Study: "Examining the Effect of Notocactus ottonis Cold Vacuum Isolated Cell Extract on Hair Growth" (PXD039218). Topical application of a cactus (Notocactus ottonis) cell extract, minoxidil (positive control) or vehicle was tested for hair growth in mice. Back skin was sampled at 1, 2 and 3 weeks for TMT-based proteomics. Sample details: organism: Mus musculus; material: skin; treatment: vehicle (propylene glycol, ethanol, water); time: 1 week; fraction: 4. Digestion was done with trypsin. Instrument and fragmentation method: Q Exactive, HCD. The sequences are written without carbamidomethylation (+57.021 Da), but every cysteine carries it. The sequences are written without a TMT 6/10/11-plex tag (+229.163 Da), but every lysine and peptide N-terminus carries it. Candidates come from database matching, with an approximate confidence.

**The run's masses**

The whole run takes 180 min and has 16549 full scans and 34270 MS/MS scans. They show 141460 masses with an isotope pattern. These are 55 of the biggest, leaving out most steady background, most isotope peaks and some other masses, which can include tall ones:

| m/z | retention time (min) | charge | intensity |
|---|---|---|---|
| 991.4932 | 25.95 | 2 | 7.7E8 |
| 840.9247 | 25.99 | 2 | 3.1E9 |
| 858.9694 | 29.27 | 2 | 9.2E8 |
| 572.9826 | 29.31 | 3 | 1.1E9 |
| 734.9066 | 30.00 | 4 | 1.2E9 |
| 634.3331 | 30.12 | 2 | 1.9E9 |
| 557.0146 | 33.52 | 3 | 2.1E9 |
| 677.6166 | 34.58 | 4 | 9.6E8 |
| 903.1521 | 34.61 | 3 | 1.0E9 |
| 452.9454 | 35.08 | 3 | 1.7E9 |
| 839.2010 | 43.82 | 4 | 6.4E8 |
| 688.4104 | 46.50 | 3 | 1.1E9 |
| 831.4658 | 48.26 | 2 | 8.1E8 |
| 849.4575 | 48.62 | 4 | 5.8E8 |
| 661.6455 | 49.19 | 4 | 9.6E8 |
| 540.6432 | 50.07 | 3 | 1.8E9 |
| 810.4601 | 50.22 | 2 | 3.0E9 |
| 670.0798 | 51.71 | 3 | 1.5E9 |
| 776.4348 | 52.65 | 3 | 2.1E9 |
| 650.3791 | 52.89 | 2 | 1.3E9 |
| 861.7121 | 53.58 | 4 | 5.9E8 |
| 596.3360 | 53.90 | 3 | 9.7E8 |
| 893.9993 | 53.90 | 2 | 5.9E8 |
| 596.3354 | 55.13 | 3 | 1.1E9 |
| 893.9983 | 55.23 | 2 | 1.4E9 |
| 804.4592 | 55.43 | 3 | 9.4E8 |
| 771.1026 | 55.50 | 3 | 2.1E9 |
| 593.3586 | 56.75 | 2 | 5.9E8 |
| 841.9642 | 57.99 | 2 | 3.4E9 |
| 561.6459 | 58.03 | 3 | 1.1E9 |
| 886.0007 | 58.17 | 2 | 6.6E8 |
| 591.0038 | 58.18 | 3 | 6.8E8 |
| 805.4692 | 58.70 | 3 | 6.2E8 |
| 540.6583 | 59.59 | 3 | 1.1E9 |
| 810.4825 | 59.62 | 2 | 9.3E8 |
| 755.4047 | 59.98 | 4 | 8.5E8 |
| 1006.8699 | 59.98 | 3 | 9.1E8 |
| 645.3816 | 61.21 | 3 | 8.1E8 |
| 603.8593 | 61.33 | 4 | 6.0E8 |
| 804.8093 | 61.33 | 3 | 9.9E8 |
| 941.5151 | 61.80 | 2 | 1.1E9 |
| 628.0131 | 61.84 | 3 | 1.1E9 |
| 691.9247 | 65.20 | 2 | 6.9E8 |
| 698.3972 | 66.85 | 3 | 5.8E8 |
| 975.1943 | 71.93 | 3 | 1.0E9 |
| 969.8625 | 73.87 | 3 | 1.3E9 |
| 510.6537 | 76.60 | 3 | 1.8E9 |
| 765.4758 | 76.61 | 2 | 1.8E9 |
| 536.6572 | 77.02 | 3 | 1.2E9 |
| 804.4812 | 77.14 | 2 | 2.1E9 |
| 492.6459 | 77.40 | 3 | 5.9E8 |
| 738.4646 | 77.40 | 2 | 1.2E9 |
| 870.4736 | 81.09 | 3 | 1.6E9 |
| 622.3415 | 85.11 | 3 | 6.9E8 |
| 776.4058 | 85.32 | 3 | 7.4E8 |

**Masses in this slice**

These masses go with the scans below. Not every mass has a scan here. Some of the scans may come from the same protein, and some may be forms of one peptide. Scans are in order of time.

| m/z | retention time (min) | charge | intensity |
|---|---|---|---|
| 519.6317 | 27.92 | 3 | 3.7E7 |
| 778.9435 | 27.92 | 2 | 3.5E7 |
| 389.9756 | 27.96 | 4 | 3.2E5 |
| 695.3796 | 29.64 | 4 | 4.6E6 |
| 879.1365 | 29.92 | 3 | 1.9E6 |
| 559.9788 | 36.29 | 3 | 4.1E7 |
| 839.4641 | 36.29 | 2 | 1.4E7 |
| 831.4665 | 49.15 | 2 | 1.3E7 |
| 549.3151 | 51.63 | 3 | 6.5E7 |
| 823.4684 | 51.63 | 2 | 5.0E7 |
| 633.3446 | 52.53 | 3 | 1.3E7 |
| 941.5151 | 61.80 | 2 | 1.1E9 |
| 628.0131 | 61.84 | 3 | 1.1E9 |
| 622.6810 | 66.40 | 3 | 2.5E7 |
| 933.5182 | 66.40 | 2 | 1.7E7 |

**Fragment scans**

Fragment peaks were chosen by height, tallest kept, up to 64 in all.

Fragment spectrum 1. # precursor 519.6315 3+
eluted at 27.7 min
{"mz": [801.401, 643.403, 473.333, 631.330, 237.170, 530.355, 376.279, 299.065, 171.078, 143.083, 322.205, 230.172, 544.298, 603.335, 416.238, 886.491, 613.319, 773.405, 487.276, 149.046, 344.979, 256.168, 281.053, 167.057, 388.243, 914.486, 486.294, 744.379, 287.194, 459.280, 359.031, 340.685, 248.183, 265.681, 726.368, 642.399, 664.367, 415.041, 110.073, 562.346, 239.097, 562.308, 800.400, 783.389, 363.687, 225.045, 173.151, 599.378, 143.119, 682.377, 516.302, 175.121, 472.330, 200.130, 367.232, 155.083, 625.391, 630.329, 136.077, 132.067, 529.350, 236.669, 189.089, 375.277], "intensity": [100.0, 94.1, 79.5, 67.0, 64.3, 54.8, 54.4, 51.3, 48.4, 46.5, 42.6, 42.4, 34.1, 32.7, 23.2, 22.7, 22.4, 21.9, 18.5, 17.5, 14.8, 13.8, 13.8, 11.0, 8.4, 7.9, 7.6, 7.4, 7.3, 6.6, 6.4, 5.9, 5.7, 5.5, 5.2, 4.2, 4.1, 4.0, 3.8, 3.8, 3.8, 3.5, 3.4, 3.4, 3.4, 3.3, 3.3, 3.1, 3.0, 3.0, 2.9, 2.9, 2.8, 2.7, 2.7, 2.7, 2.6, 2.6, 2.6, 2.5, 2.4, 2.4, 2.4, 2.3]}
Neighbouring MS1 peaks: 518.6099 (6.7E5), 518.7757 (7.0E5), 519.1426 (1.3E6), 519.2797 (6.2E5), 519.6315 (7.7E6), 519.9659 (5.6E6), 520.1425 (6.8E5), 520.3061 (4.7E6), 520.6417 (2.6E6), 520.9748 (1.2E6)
Match: GEAGSP[Oxidation]GIP[Oxidation]GPK
Probability correct: 0.90
Other possibilities: none close
Source protein: Collagen alpha-1(III) chain (Col3a1, P08121, Mus musculus)
Explained peaks:
b7	801.401
y4	643.403
y2	473.333
b5	631.330
y2^2	237.170
y3	530.355
y1	376.279
int. P[Oxidation]G	171.078
int. P[Oxidation]G-CO	143.083
y4^2	322.205
whole tag	230.172
b4	544.298
a5	603.335
b2	416.238
a8	886.491
b5-H2O	613.319
a7	773.405
b3	487.276
a2	388.243
b8	914.486
b6	744.379
b1	287.194
a3	459.280
y3^2	265.681
b6-H2O	726.368
b7-H2O	783.389
a4	516.302
int. GP	155.083
y4-H2O	625.391

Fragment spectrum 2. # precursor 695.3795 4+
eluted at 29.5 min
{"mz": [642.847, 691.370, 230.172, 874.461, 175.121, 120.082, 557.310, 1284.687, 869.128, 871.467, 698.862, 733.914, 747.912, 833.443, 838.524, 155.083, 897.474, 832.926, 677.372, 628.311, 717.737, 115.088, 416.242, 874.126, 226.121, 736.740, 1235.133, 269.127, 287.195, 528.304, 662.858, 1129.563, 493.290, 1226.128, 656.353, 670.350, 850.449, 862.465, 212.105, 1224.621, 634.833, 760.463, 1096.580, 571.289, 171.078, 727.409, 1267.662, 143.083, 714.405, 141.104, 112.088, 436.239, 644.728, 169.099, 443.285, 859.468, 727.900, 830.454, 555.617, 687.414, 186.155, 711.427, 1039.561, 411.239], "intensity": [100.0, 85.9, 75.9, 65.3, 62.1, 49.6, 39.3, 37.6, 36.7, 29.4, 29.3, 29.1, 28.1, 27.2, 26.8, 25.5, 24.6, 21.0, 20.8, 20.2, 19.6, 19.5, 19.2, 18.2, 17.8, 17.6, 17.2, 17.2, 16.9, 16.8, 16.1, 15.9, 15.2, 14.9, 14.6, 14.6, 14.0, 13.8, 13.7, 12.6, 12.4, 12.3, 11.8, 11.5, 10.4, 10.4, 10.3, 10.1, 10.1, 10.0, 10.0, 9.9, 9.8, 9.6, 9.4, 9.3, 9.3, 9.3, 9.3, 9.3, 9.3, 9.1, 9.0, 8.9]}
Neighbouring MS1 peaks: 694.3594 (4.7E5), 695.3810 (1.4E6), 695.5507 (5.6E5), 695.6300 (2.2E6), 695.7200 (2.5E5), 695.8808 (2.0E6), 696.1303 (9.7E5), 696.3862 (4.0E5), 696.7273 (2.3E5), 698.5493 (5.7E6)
Match: GPSGFRGPAGPNGIP[Oxidation]GEKGPP[Oxidation]GER
Probability correct: 0.70
Other possibilities: GPSGFRGPAGPNGIP[Oxidation]GEKGP[Oxidation]PGER, probability 0.05
These differ only in where the modification sits.
Source protein: Collagen alpha-1(III) chain (Col3a1, P08121, Mus musculus), if the peptide is right
Explained peaks, taking the likeliest candidate:
y10^2	642.847
b13^2	691.370
whole tag	230.172
y1	175.121
immonium F	120.082
b10^2	557.310
y10	1284.687
b7-NH3	871.467
b14^2	747.912
y14^2	833.443
int. GP	155.083
b17^2	897.474
y6	628.311
b18^3	717.737
b6^2	416.242
int. GPA	226.121
b19^3	736.740
int. GPN	269.127
b1	287.195
b4	528.304
b12^2	662.858
y7^2	493.290
int. PN	212.105
b10-NH3	1096.580
y5	571.289
int. P[Oxidation]G	171.078
y10-NH3	1267.662
int. P[Oxidation]G-CO	143.083
int. P[Oxidation]GEKG	714.405
int. PA-CO	141.104
immonium R-NH3	112.088
b7-NH3^2	436.239
int. PA	169.099
a3	443.285
y12^2	727.900
b9-NH3	1039.561

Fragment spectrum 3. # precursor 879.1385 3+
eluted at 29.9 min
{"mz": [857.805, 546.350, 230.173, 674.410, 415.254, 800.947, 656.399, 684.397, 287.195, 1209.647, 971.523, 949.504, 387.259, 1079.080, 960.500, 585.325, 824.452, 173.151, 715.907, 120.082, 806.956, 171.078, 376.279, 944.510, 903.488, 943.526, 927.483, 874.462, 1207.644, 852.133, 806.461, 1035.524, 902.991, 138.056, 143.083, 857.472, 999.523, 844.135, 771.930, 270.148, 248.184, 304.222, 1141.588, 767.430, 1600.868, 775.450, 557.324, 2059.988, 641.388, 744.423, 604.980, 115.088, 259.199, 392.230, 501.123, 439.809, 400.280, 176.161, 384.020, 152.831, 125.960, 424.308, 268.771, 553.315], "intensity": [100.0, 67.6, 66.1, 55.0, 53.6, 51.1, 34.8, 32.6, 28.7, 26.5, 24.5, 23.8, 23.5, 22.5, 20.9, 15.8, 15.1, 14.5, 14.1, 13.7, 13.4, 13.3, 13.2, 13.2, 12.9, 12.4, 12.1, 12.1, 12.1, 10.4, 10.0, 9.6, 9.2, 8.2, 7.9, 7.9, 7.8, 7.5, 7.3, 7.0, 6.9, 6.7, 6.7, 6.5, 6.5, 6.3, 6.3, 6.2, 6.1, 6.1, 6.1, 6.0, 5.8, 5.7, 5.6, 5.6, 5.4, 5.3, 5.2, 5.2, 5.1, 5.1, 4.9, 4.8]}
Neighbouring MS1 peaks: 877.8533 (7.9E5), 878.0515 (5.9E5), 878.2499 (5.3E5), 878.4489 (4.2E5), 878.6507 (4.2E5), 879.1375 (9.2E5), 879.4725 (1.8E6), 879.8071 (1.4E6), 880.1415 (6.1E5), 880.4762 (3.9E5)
Match: GQP[Oxidation]GVM[Oxidation]GFP[Oxidation]GP[Oxidation]KGNDGAP[Oxidation]GK
Probability correct: 0.75
Other possibilities: none close
Source protein: Collagen alpha-1(III) chain (Col3a1, P08121, Mus musculus), if the peptide is right
Explained peaks:
parent-CH4SO^3	857.805
y3	546.350
whole tag	230.173
y5	674.410
b2	415.254
y12^2	800.947
a5	656.399
b5	684.397
b1	287.195
b8-CH4SO	971.523
a2	387.259
y8	960.500
b4	585.325
b7-CH4SO	824.452
y10^2	715.907
immonium F	120.082
int. P[Oxidation]G	171.078
y1	376.279
y7	903.488
b8	1035.524
y14^2	902.991
int. P[Oxidation]G-CO	143.083
int. P[Oxidation]GV	270.148
b10-CH4SO	1141.588
b6-CH4SO	767.430
y12	1600.868
int. P[Oxidation]GP[Oxidation]K	641.388
y11^2	744.423
a1	259.199

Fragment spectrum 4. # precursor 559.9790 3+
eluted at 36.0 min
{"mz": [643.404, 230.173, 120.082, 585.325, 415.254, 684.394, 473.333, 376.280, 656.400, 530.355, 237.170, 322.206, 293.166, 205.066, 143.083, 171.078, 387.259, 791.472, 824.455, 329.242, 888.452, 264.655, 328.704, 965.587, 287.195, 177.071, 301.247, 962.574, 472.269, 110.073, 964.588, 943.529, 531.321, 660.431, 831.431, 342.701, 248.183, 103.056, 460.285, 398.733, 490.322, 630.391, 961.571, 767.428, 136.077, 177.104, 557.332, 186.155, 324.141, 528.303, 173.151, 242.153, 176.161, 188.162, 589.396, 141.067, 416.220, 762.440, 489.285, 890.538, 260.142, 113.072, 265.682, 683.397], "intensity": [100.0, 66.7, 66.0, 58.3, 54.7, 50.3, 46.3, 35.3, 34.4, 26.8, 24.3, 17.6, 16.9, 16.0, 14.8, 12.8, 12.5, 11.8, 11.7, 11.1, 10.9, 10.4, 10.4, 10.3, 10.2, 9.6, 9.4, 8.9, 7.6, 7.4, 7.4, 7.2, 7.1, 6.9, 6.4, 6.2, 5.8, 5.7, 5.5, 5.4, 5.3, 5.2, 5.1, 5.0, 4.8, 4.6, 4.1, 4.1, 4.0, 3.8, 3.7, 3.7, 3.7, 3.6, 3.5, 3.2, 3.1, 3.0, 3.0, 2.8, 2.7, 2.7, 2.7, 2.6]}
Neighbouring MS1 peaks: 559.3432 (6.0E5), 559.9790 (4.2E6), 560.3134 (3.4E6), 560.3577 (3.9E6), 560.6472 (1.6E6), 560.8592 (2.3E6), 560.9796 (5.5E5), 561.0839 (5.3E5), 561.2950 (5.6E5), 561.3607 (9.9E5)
Match: GQP[Oxidation]GVM[Oxidation]GFP[Oxidation]GPK
Probability correct: 0.90
Other possibilities: none close
Source protein: Collagen alpha-1(III) chain (Col3a1, P08121, Mus musculus) (or a close relative)
Explained peaks:
y4	643.404
whole tag	230.173
immonium F	120.082
b4	585.325
b2	415.254
b5	684.394
y2	473.333
y1	376.280
a5	656.400
y3	530.355
y2^2	237.170
y4^2	322.206
int. M[Oxidation]G	205.066
int. P[Oxidation]G-CO	143.083
int. P[Oxidation]G	171.078
a2	387.259
b7-CH4SO	824.455
b7	888.452
b1	287.195
int. M[Oxidation]G-CO	177.071
b6	831.431
b6-CH4SO	767.428
a4	557.332
b3	528.303
y3^2	265.682

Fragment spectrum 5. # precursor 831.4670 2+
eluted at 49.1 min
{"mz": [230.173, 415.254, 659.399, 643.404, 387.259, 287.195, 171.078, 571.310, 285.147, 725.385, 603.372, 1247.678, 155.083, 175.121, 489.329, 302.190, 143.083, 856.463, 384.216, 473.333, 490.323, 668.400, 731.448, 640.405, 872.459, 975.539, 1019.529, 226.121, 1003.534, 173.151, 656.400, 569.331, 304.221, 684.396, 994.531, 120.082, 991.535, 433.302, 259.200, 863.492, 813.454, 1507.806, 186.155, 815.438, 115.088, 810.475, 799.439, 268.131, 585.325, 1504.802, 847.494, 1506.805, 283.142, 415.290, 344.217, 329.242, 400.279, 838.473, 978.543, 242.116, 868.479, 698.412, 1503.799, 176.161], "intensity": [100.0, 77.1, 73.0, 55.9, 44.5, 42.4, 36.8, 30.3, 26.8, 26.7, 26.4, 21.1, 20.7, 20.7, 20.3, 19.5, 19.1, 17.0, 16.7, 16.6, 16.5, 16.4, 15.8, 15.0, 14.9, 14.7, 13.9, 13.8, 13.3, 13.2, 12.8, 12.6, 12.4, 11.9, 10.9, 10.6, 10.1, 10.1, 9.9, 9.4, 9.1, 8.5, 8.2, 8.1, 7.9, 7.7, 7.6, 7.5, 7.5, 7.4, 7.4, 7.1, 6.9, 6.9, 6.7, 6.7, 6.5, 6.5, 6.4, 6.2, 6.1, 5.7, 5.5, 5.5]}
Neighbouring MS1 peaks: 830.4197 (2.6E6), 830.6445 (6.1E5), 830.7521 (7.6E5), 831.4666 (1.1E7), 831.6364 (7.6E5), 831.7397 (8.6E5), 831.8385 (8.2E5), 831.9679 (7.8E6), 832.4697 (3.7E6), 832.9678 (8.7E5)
Match: GQPGVM[Oxidation]GFP[Oxidation]GPK
Probability correct: 0.40
Other possibilities: GQP[Oxidation]GVMGFP[Oxidation]GPK, probability 0.20; GQPGVMGFP[Oxidation]GP[Oxidation]K, probability 0.10
These differ only in where the modification sits.
Source protein: Collagen alpha-1(III) chain (Col3a1, P08121, Mus musculus) (or a close relative), if the peptide is right
Explained peaks, taking the likeliest candidate:
whole tag	230.173
b2	415.254
y4	643.404
a2	387.259
b1	287.195
y10	1247.678
y2	473.333
b5	668.400
a5	640.405
b7	872.459
b8	1019.529
b4	569.331
y7	994.531
immonium F	120.082
a8	991.535
a1	259.200
b6	815.438
int. P[Oxidation]GP	268.131
y6	847.494
int. QPG	283.142

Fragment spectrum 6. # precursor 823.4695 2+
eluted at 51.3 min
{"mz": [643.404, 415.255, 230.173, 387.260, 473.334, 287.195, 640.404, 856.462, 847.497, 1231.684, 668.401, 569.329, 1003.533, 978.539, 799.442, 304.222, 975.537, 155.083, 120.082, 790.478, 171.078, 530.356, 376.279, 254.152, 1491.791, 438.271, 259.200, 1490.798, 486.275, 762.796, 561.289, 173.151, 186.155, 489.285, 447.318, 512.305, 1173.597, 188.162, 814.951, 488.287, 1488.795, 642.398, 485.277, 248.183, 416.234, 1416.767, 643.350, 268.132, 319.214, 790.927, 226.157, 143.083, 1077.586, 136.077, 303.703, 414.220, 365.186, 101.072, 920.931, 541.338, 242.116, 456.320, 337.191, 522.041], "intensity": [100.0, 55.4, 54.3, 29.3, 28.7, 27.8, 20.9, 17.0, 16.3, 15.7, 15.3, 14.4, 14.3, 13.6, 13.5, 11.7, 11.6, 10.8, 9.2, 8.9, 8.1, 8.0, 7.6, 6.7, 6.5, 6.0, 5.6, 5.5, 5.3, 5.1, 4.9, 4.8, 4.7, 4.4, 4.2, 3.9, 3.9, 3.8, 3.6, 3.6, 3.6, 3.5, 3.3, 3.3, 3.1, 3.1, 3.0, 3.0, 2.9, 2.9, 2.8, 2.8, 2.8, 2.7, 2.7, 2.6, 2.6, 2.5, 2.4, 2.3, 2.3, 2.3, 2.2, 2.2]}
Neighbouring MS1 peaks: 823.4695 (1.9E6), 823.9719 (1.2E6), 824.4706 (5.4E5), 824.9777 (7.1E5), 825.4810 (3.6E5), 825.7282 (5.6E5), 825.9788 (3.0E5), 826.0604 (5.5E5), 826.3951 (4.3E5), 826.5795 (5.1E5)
Relative to scan 4, the neutral mass is about 31.99 Da lighter. Shared peaks include that scan's b1, b2, y1, y2, y3 and y4. Shifted by that mass: scan 4's b6 to 799.442, b7 to 856.462.
Match: GQPGVMGFP[Oxidation]GPK
Probability correct: 0.99
Other possibilities: none close
Source protein: Collagen alpha-1(III) chain (Col3a1, P08121, Mus musculus) (or a close relative)
Explained peaks:
y4	643.404
b2	415.255
whole tag	230.173
a2	387.260
y2	473.334
b1	287.195
a5	640.404
b7	856.462
y6	847.497
y10	1231.684
b5	668.401
b4	569.329
b8	1003.533
y7	978.539
b6	799.442
a8	975.537
int. PG	155.083
immonium F	120.082
y5	790.478
int. P[Oxidation]G	171.078
y3	530.356
y1	376.279
int. PGV	254.152
a1	259.200
b3	512.305
b10	1173.597
parent-NH3^2	814.951
int. P[Oxidation]GP	268.132
int. P[Oxidation]G-CO	143.083
immonium Q	101.072
a4	541.338

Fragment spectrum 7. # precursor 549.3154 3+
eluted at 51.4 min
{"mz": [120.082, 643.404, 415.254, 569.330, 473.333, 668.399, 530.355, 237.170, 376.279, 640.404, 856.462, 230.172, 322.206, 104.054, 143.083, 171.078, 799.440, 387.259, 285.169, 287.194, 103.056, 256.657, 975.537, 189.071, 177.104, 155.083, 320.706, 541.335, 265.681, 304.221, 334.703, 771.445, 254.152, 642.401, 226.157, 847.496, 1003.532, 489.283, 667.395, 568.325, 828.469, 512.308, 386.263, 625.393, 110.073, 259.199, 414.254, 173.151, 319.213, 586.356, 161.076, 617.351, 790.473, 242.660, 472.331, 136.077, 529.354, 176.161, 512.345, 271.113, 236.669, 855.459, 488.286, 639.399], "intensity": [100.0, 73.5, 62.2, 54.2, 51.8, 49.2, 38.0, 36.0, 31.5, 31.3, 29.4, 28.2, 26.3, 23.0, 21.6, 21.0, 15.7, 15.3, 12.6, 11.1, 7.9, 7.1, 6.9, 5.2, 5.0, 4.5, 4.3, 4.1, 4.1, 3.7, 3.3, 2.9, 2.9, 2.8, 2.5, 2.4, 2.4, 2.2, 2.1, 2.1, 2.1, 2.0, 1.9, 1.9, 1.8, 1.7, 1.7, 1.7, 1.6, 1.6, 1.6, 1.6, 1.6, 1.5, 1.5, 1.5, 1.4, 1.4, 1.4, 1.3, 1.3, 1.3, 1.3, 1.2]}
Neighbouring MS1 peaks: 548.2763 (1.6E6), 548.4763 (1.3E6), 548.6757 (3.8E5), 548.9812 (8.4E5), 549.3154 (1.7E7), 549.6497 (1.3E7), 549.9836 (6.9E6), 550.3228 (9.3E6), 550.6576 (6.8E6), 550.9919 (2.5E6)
Same neutral mass as scan 6, at another charge and at about the same time. Shared peaks include that scan's b7, b8, y1, y2, y3, y4, y5 and y6.
Match: GQPGVMGFP[Oxidation]GPK
Probability correct: 0.99
Other possibilities: none close
Source protein: Collagen alpha-1(III) chain (Col3a1, P08121, Mus musculus) (or a close relative)
Explained peaks:
immonium F	120.082
y4	643.404
b2	415.254
b4	569.330
y2	473.333
b5	668.399
y3	530.355
y2^2	237.170
y1	376.279
a5	640.404
b7	856.462
whole tag	230.172
y4^2	322.206
immonium M	104.054
int. P[Oxidation]G-CO	143.083
int. P[Oxidation]G	171.078
b6	799.440
a2	387.259
b1	287.194
a8	975.537
int. MG	189.071
int. PG	155.083
a4	541.335
y3^2	265.681
a6	771.445
int. PGV	254.152
y6	847.496
b8	1003.532
a7	828.469
b3	512.308
y4-H2O	625.393
a1	259.199
int. MG-CO	161.076
y5	790.473
y3-H2O	512.345

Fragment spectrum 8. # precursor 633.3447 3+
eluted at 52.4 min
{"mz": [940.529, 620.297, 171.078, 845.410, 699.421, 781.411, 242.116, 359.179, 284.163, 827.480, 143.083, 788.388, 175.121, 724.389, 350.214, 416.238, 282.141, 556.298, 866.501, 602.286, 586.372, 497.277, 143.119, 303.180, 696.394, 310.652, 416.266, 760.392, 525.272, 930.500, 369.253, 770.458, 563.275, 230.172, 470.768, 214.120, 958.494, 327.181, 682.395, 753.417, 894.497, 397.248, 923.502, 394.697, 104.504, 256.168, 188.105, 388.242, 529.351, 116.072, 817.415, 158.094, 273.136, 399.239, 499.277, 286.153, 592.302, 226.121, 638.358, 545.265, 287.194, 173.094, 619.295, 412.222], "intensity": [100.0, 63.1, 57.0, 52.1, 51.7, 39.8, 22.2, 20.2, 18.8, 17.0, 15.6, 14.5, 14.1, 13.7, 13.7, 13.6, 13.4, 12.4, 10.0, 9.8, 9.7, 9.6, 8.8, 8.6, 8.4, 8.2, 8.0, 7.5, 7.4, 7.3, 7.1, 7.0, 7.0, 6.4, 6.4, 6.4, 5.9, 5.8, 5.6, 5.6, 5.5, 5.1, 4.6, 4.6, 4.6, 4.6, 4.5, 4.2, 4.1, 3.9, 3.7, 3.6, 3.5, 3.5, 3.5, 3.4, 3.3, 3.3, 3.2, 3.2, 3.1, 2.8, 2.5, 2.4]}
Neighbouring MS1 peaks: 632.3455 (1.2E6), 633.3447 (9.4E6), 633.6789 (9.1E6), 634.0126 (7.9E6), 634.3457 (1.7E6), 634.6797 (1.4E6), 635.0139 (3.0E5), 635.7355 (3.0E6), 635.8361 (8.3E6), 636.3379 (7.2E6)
Match: GEM[Oxidation]GPAGIP[Oxidation]GAP[Oxidation]GLIGAR
Probability correct: 0.90
Other possibilities: none close
Source protein: Collagen alpha-1(III) chain (Col3a1, P08121, Mus musculus)
Explained peaks:
y10	940.529
b4	620.297
int. P[Oxidation]G	171.078
b7	845.410
y7	699.421
b7-CH4SO	781.411
int. P[Oxidation]GA	242.116
int. GIP[Oxidation]	284.163
y9	827.480
int. P[Oxidation]G-CO	143.083
b6	788.388
y1	175.121
b6-CH4SO	724.389
y7^2	350.214
b2	416.238
b4-CH4SO	556.298
b4-H2O	602.286
y6	586.372
y3	303.180
y4	416.266
a6	760.392
int. P[Oxidation]GAP[Oxidation]GL	525.272
a8	930.500
y8	770.458
b3	563.275
whole tag	230.172
y10^2	470.768
b8	958.494
y7-NH3	682.395
b8-CH4SO	894.497
int. P[Oxidation]GLI	397.248
y10-NH3	923.502
a2	388.242
y5	529.351
a7	817.415
y1-NH3	158.094
y4-NH3	399.239
b3-CH4SO	499.277
y3-NH3	286.153
a4	592.302
int. GPA	226.121
b3-H2O	545.265
b1	287.194

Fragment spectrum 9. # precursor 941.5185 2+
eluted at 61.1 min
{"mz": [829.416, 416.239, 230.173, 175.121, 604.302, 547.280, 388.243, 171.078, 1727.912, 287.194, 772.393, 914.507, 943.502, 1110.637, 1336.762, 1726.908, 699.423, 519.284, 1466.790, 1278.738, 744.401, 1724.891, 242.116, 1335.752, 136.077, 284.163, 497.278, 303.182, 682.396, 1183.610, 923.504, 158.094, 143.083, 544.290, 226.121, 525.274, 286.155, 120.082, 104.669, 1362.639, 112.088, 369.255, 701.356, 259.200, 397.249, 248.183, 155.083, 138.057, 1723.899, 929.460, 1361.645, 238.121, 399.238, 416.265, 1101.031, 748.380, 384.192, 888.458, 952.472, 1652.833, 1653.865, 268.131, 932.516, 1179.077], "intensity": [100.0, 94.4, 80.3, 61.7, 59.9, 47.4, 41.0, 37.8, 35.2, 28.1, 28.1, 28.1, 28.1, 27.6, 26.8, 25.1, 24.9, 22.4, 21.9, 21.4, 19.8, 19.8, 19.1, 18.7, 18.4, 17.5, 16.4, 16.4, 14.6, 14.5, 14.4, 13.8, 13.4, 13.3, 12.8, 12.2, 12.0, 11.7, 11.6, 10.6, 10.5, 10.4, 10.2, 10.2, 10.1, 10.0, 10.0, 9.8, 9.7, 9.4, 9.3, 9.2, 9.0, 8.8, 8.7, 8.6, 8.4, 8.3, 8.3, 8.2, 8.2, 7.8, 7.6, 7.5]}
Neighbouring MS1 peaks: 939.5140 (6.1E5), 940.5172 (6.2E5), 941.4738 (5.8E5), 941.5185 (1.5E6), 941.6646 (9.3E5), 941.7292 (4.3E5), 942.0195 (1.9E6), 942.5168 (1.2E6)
Compared with scan 8, the neutral mass is about 15.99 Da lighter. Shared peaks include scan 8's b1, b2, y1, y3, y4 and y7. Shifted by that mass: scan 8's b3 to 547.280, b4 to 604.302, b6 to 772.393, b7 to 829.416.
Match: GEMGPAGIP[Oxidation]GAP[Oxidation]GLIGAR
Probability correct: 0.70
Other possibilities: none close
Source protein: Collagen alpha-1(III) chain (Col3a1, P08121, Mus musculus), if the peptide is right
Explained peaks:
b7	829.416
b2	416.239
whole tag	230.173
y1	175.121
b4	604.302
b3	547.280
a2	388.243
int. P[Oxidation]G	171.078
b1	287.194
b6	772.393
y12	1110.637
y15 iso1	1336.762
y7	699.423
a3	519.284
y16	1466.790
y14	1278.738
a6	744.401
int. P[Oxidation]GA	242.116
y15	1335.752
int. GIP[Oxidation]	284.163
y3	303.182
y7-NH3	682.396
b11	1183.610
y10-NH3	923.504
y1-NH3	158.094
int. P[Oxidation]G-CO	143.083
int. GPA	226.121
int. P[Oxidation]GAP[Oxidation]GL	525.274
y3-NH3	286.155
immonium R-NH3	112.088
b5	701.356
a1	259.200
int. P[Oxidation]GLI	397.249
int. GP	155.083
y4-NH3	399.238
y4	416.265
parent-H2O^2	932.516

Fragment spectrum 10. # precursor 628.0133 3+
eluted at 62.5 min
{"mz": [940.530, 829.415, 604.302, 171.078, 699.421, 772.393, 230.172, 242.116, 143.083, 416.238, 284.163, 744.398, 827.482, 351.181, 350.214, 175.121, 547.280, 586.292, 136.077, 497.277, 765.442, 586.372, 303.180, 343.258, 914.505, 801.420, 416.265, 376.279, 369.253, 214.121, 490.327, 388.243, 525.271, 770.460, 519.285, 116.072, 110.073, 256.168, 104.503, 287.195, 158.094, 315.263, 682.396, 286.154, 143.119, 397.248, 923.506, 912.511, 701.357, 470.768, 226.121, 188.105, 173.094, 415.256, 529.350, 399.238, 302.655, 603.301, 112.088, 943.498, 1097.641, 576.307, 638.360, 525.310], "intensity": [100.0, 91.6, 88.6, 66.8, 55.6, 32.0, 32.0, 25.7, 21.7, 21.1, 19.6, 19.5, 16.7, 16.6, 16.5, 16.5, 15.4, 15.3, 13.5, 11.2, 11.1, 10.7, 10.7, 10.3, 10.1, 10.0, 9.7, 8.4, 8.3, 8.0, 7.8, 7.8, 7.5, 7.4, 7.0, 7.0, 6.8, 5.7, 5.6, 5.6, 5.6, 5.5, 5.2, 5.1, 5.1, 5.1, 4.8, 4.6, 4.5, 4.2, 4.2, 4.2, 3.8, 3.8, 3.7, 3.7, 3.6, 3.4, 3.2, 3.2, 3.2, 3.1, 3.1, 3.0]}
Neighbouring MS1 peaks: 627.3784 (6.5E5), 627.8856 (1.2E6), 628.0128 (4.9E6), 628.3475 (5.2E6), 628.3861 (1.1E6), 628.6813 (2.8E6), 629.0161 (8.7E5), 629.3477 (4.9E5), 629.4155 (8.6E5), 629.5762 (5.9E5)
Relative to scan 8, the neutral mass is about 15.99 Da lighter. Shared peaks include scan 8's y5, y6, y7, y7^2, y8, y9, y10 and y10^2. Shifted by that mass: that scan's b3 to 547.280, b4 to 604.302, b6 to 772.393, b7 to 829.415.
Match: GEMGPAGIP[Oxidation]GAP[Oxidation]GLIGAR
Probability correct: 0.90
Other possibilities: none close
Source protein: Collagen alpha-1(III) chain (Col3a1, P08121, Mus musculus)
Explained peaks:
y10	940.530
b7	829.415
b4	604.302
int. P[Oxidation]G	171.078
y7	699.421
b6	772.393
whole tag	230.172
int. P[Oxidation]GA	242.116
int. P[Oxidation]G-CO	143.083
b2	416.238
int. GIP[Oxidation]	284.163
a6	744.398
y9	827.482
y7^2	350.214
y1	175.121
b3	547.280
b4-H2O	586.292
y6	586.372
y3	303.180
a7	801.420
y4	416.265
a2	388.243
int. P[Oxidation]GAP[Oxidation]GL	525.271
y8	770.460
a3	519.285
b1	287.195
y1-NH3	158.094
y7-NH3	682.396
y3-NH3	286.154
int. P[Oxidation]GLI	397.248
y10-NH3	923.506
b5	701.357
y10^2	470.768
int. GPA	226.121
y5	529.350
y4-NH3	399.238
immonium R-NH3	112.088
a4	576.307
int. P[Oxidation]GLIGA	525.310

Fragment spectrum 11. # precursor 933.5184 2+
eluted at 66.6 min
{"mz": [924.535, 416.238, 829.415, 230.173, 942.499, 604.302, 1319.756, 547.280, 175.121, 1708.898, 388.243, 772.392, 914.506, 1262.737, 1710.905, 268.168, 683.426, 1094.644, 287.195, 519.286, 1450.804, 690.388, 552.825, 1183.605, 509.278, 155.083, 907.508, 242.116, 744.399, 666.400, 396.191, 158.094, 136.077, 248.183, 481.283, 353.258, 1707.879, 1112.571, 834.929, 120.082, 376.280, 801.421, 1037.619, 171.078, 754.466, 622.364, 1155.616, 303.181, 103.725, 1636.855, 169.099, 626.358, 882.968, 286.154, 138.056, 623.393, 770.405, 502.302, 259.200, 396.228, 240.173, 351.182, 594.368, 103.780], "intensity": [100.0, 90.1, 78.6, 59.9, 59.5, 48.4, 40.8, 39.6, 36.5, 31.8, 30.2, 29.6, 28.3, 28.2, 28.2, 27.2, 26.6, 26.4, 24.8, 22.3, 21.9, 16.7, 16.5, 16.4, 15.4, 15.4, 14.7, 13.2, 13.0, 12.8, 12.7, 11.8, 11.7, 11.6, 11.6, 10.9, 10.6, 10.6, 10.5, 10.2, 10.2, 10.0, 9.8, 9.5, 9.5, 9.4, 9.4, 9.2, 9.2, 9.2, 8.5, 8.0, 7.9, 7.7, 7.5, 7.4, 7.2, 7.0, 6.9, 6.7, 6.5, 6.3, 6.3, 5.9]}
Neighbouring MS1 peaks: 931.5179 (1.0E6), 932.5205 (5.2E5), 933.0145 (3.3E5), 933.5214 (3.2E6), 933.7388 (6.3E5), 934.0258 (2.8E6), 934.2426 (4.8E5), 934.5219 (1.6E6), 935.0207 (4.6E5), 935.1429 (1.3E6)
Against scan 10, the neutral mass is about 16.00 Da lighter. Recurring here: that scan's b1, b2, b3, b4, b6, b7, y1 and y3. Shifted by that mass: scan 10's y7 to 683.426, y8 to 754.466, y10 to 924.535.
Match: GEMGPAGIP[Oxidation]GAPGLIGAR
Probability correct: 0.99
Other possibilities: none close
Source protein: Collagen alpha-1(III) chain (Col3a1, P08121, Mus musculus)
Explained peaks:
y10	924.535
b2	416.238
b7	829.415
whole tag	230.173
b8	942.499
b4	604.302
y15	1319.756
b3	547.280
y1	175.121
a2	388.243
b6	772.392
a8	914.506
y14	1262.737
int. PGL	268.168
y7	683.426
y12	1094.644
b1	287.195
a3	519.286
y16	1450.804
b11	1183.605
int. PAGIP[Oxidation]G	509.278
int. GP	155.083
y10-NH3	907.508
int. P[Oxidation]GA	242.116
a6	744.399
y7-NH3	666.400
int. P[Oxidation]GAPG	396.191
y1-NH3	158.094
b10	1112.571
a7	801.421
y11	1037.619
int. P[Oxidation]G	171.078
y8	754.466
a11	1155.616
y3	303.181
int. PA	169.099
y3-NH3	286.154
a1	259.200

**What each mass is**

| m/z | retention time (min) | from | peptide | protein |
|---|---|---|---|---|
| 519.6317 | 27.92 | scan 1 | GEAGSP[Oxidation]GIP[Oxidation]GPK | Col3a1 |
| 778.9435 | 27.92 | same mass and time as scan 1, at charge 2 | GEAGSP[Oxidation]GIP[Oxidation]GPK | Col3a1 |
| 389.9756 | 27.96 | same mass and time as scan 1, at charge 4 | GEAGSP[Oxidation]GIP[Oxidation]GPK | Col3a1 |
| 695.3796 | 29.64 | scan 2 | GPSGFRGPAGPNGIP[Oxidation]GEKGPP[Oxidation]GER (uncertain) | Col3a1, if the peptide is right |
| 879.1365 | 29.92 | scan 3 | GQP[Oxidation]GVM[Oxidation]GFP[Oxidation]GP[Oxidation]KGNDGAP[Oxidation]GK (uncertain) | Col3a1, if the peptide is right |
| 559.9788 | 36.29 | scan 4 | GQP[Oxidation]GVM[Oxidation]GFP[Oxidation]GPK | Col3a1 (or a close relative) |
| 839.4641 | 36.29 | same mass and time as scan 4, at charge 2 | GQP[Oxidation]GVM[Oxidation]GFP[Oxidation]GPK | Col3a1 (or a close relative) |
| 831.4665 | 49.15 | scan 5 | GQPGVM[Oxidation]GFP[Oxidation]GPK (only a guess) | Col3a1 (or a close relative), if the peptide is right |
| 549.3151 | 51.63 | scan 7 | GQPGVMGFP[Oxidation]GPK | Col3a1 (or a close relative) |
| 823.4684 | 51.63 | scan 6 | GQPGVMGFP[Oxidation]GPK | Col3a1 (or a close relative) |
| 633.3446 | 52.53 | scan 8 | GEM[Oxidation]GPAGIP[Oxidation]GAP[Oxidation]GLIGAR | Col3a1 |
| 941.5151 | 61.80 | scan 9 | GEMGPAGIP[Oxidation]GAP[Oxidation]GLIGAR (uncertain) | Col3a1, if the peptide is right |
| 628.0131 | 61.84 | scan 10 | GEMGPAGIP[Oxidation]GAP[Oxidation]GLIGAR | Col3a1 |
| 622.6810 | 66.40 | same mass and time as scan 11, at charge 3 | GEMGPAGIP[Oxidation]GAPGLIGAR | Col3a1 |
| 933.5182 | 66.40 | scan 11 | GEMGPAGIP[Oxidation]GAPGLIGAR | Col3a1 |

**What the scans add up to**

- Scans 1, 4, 6, 7, 8, 10 and 11: 3 peptides of Collagen alpha-1(III) chain (Col3a1, P08121, Mus musculus). These scans cover residues 395-412, 449-460 and 572-583 of its 1464 residues. 1 of the peptides could also come from a close relative. Scans 2, 3, 5 and 9 may belong here too.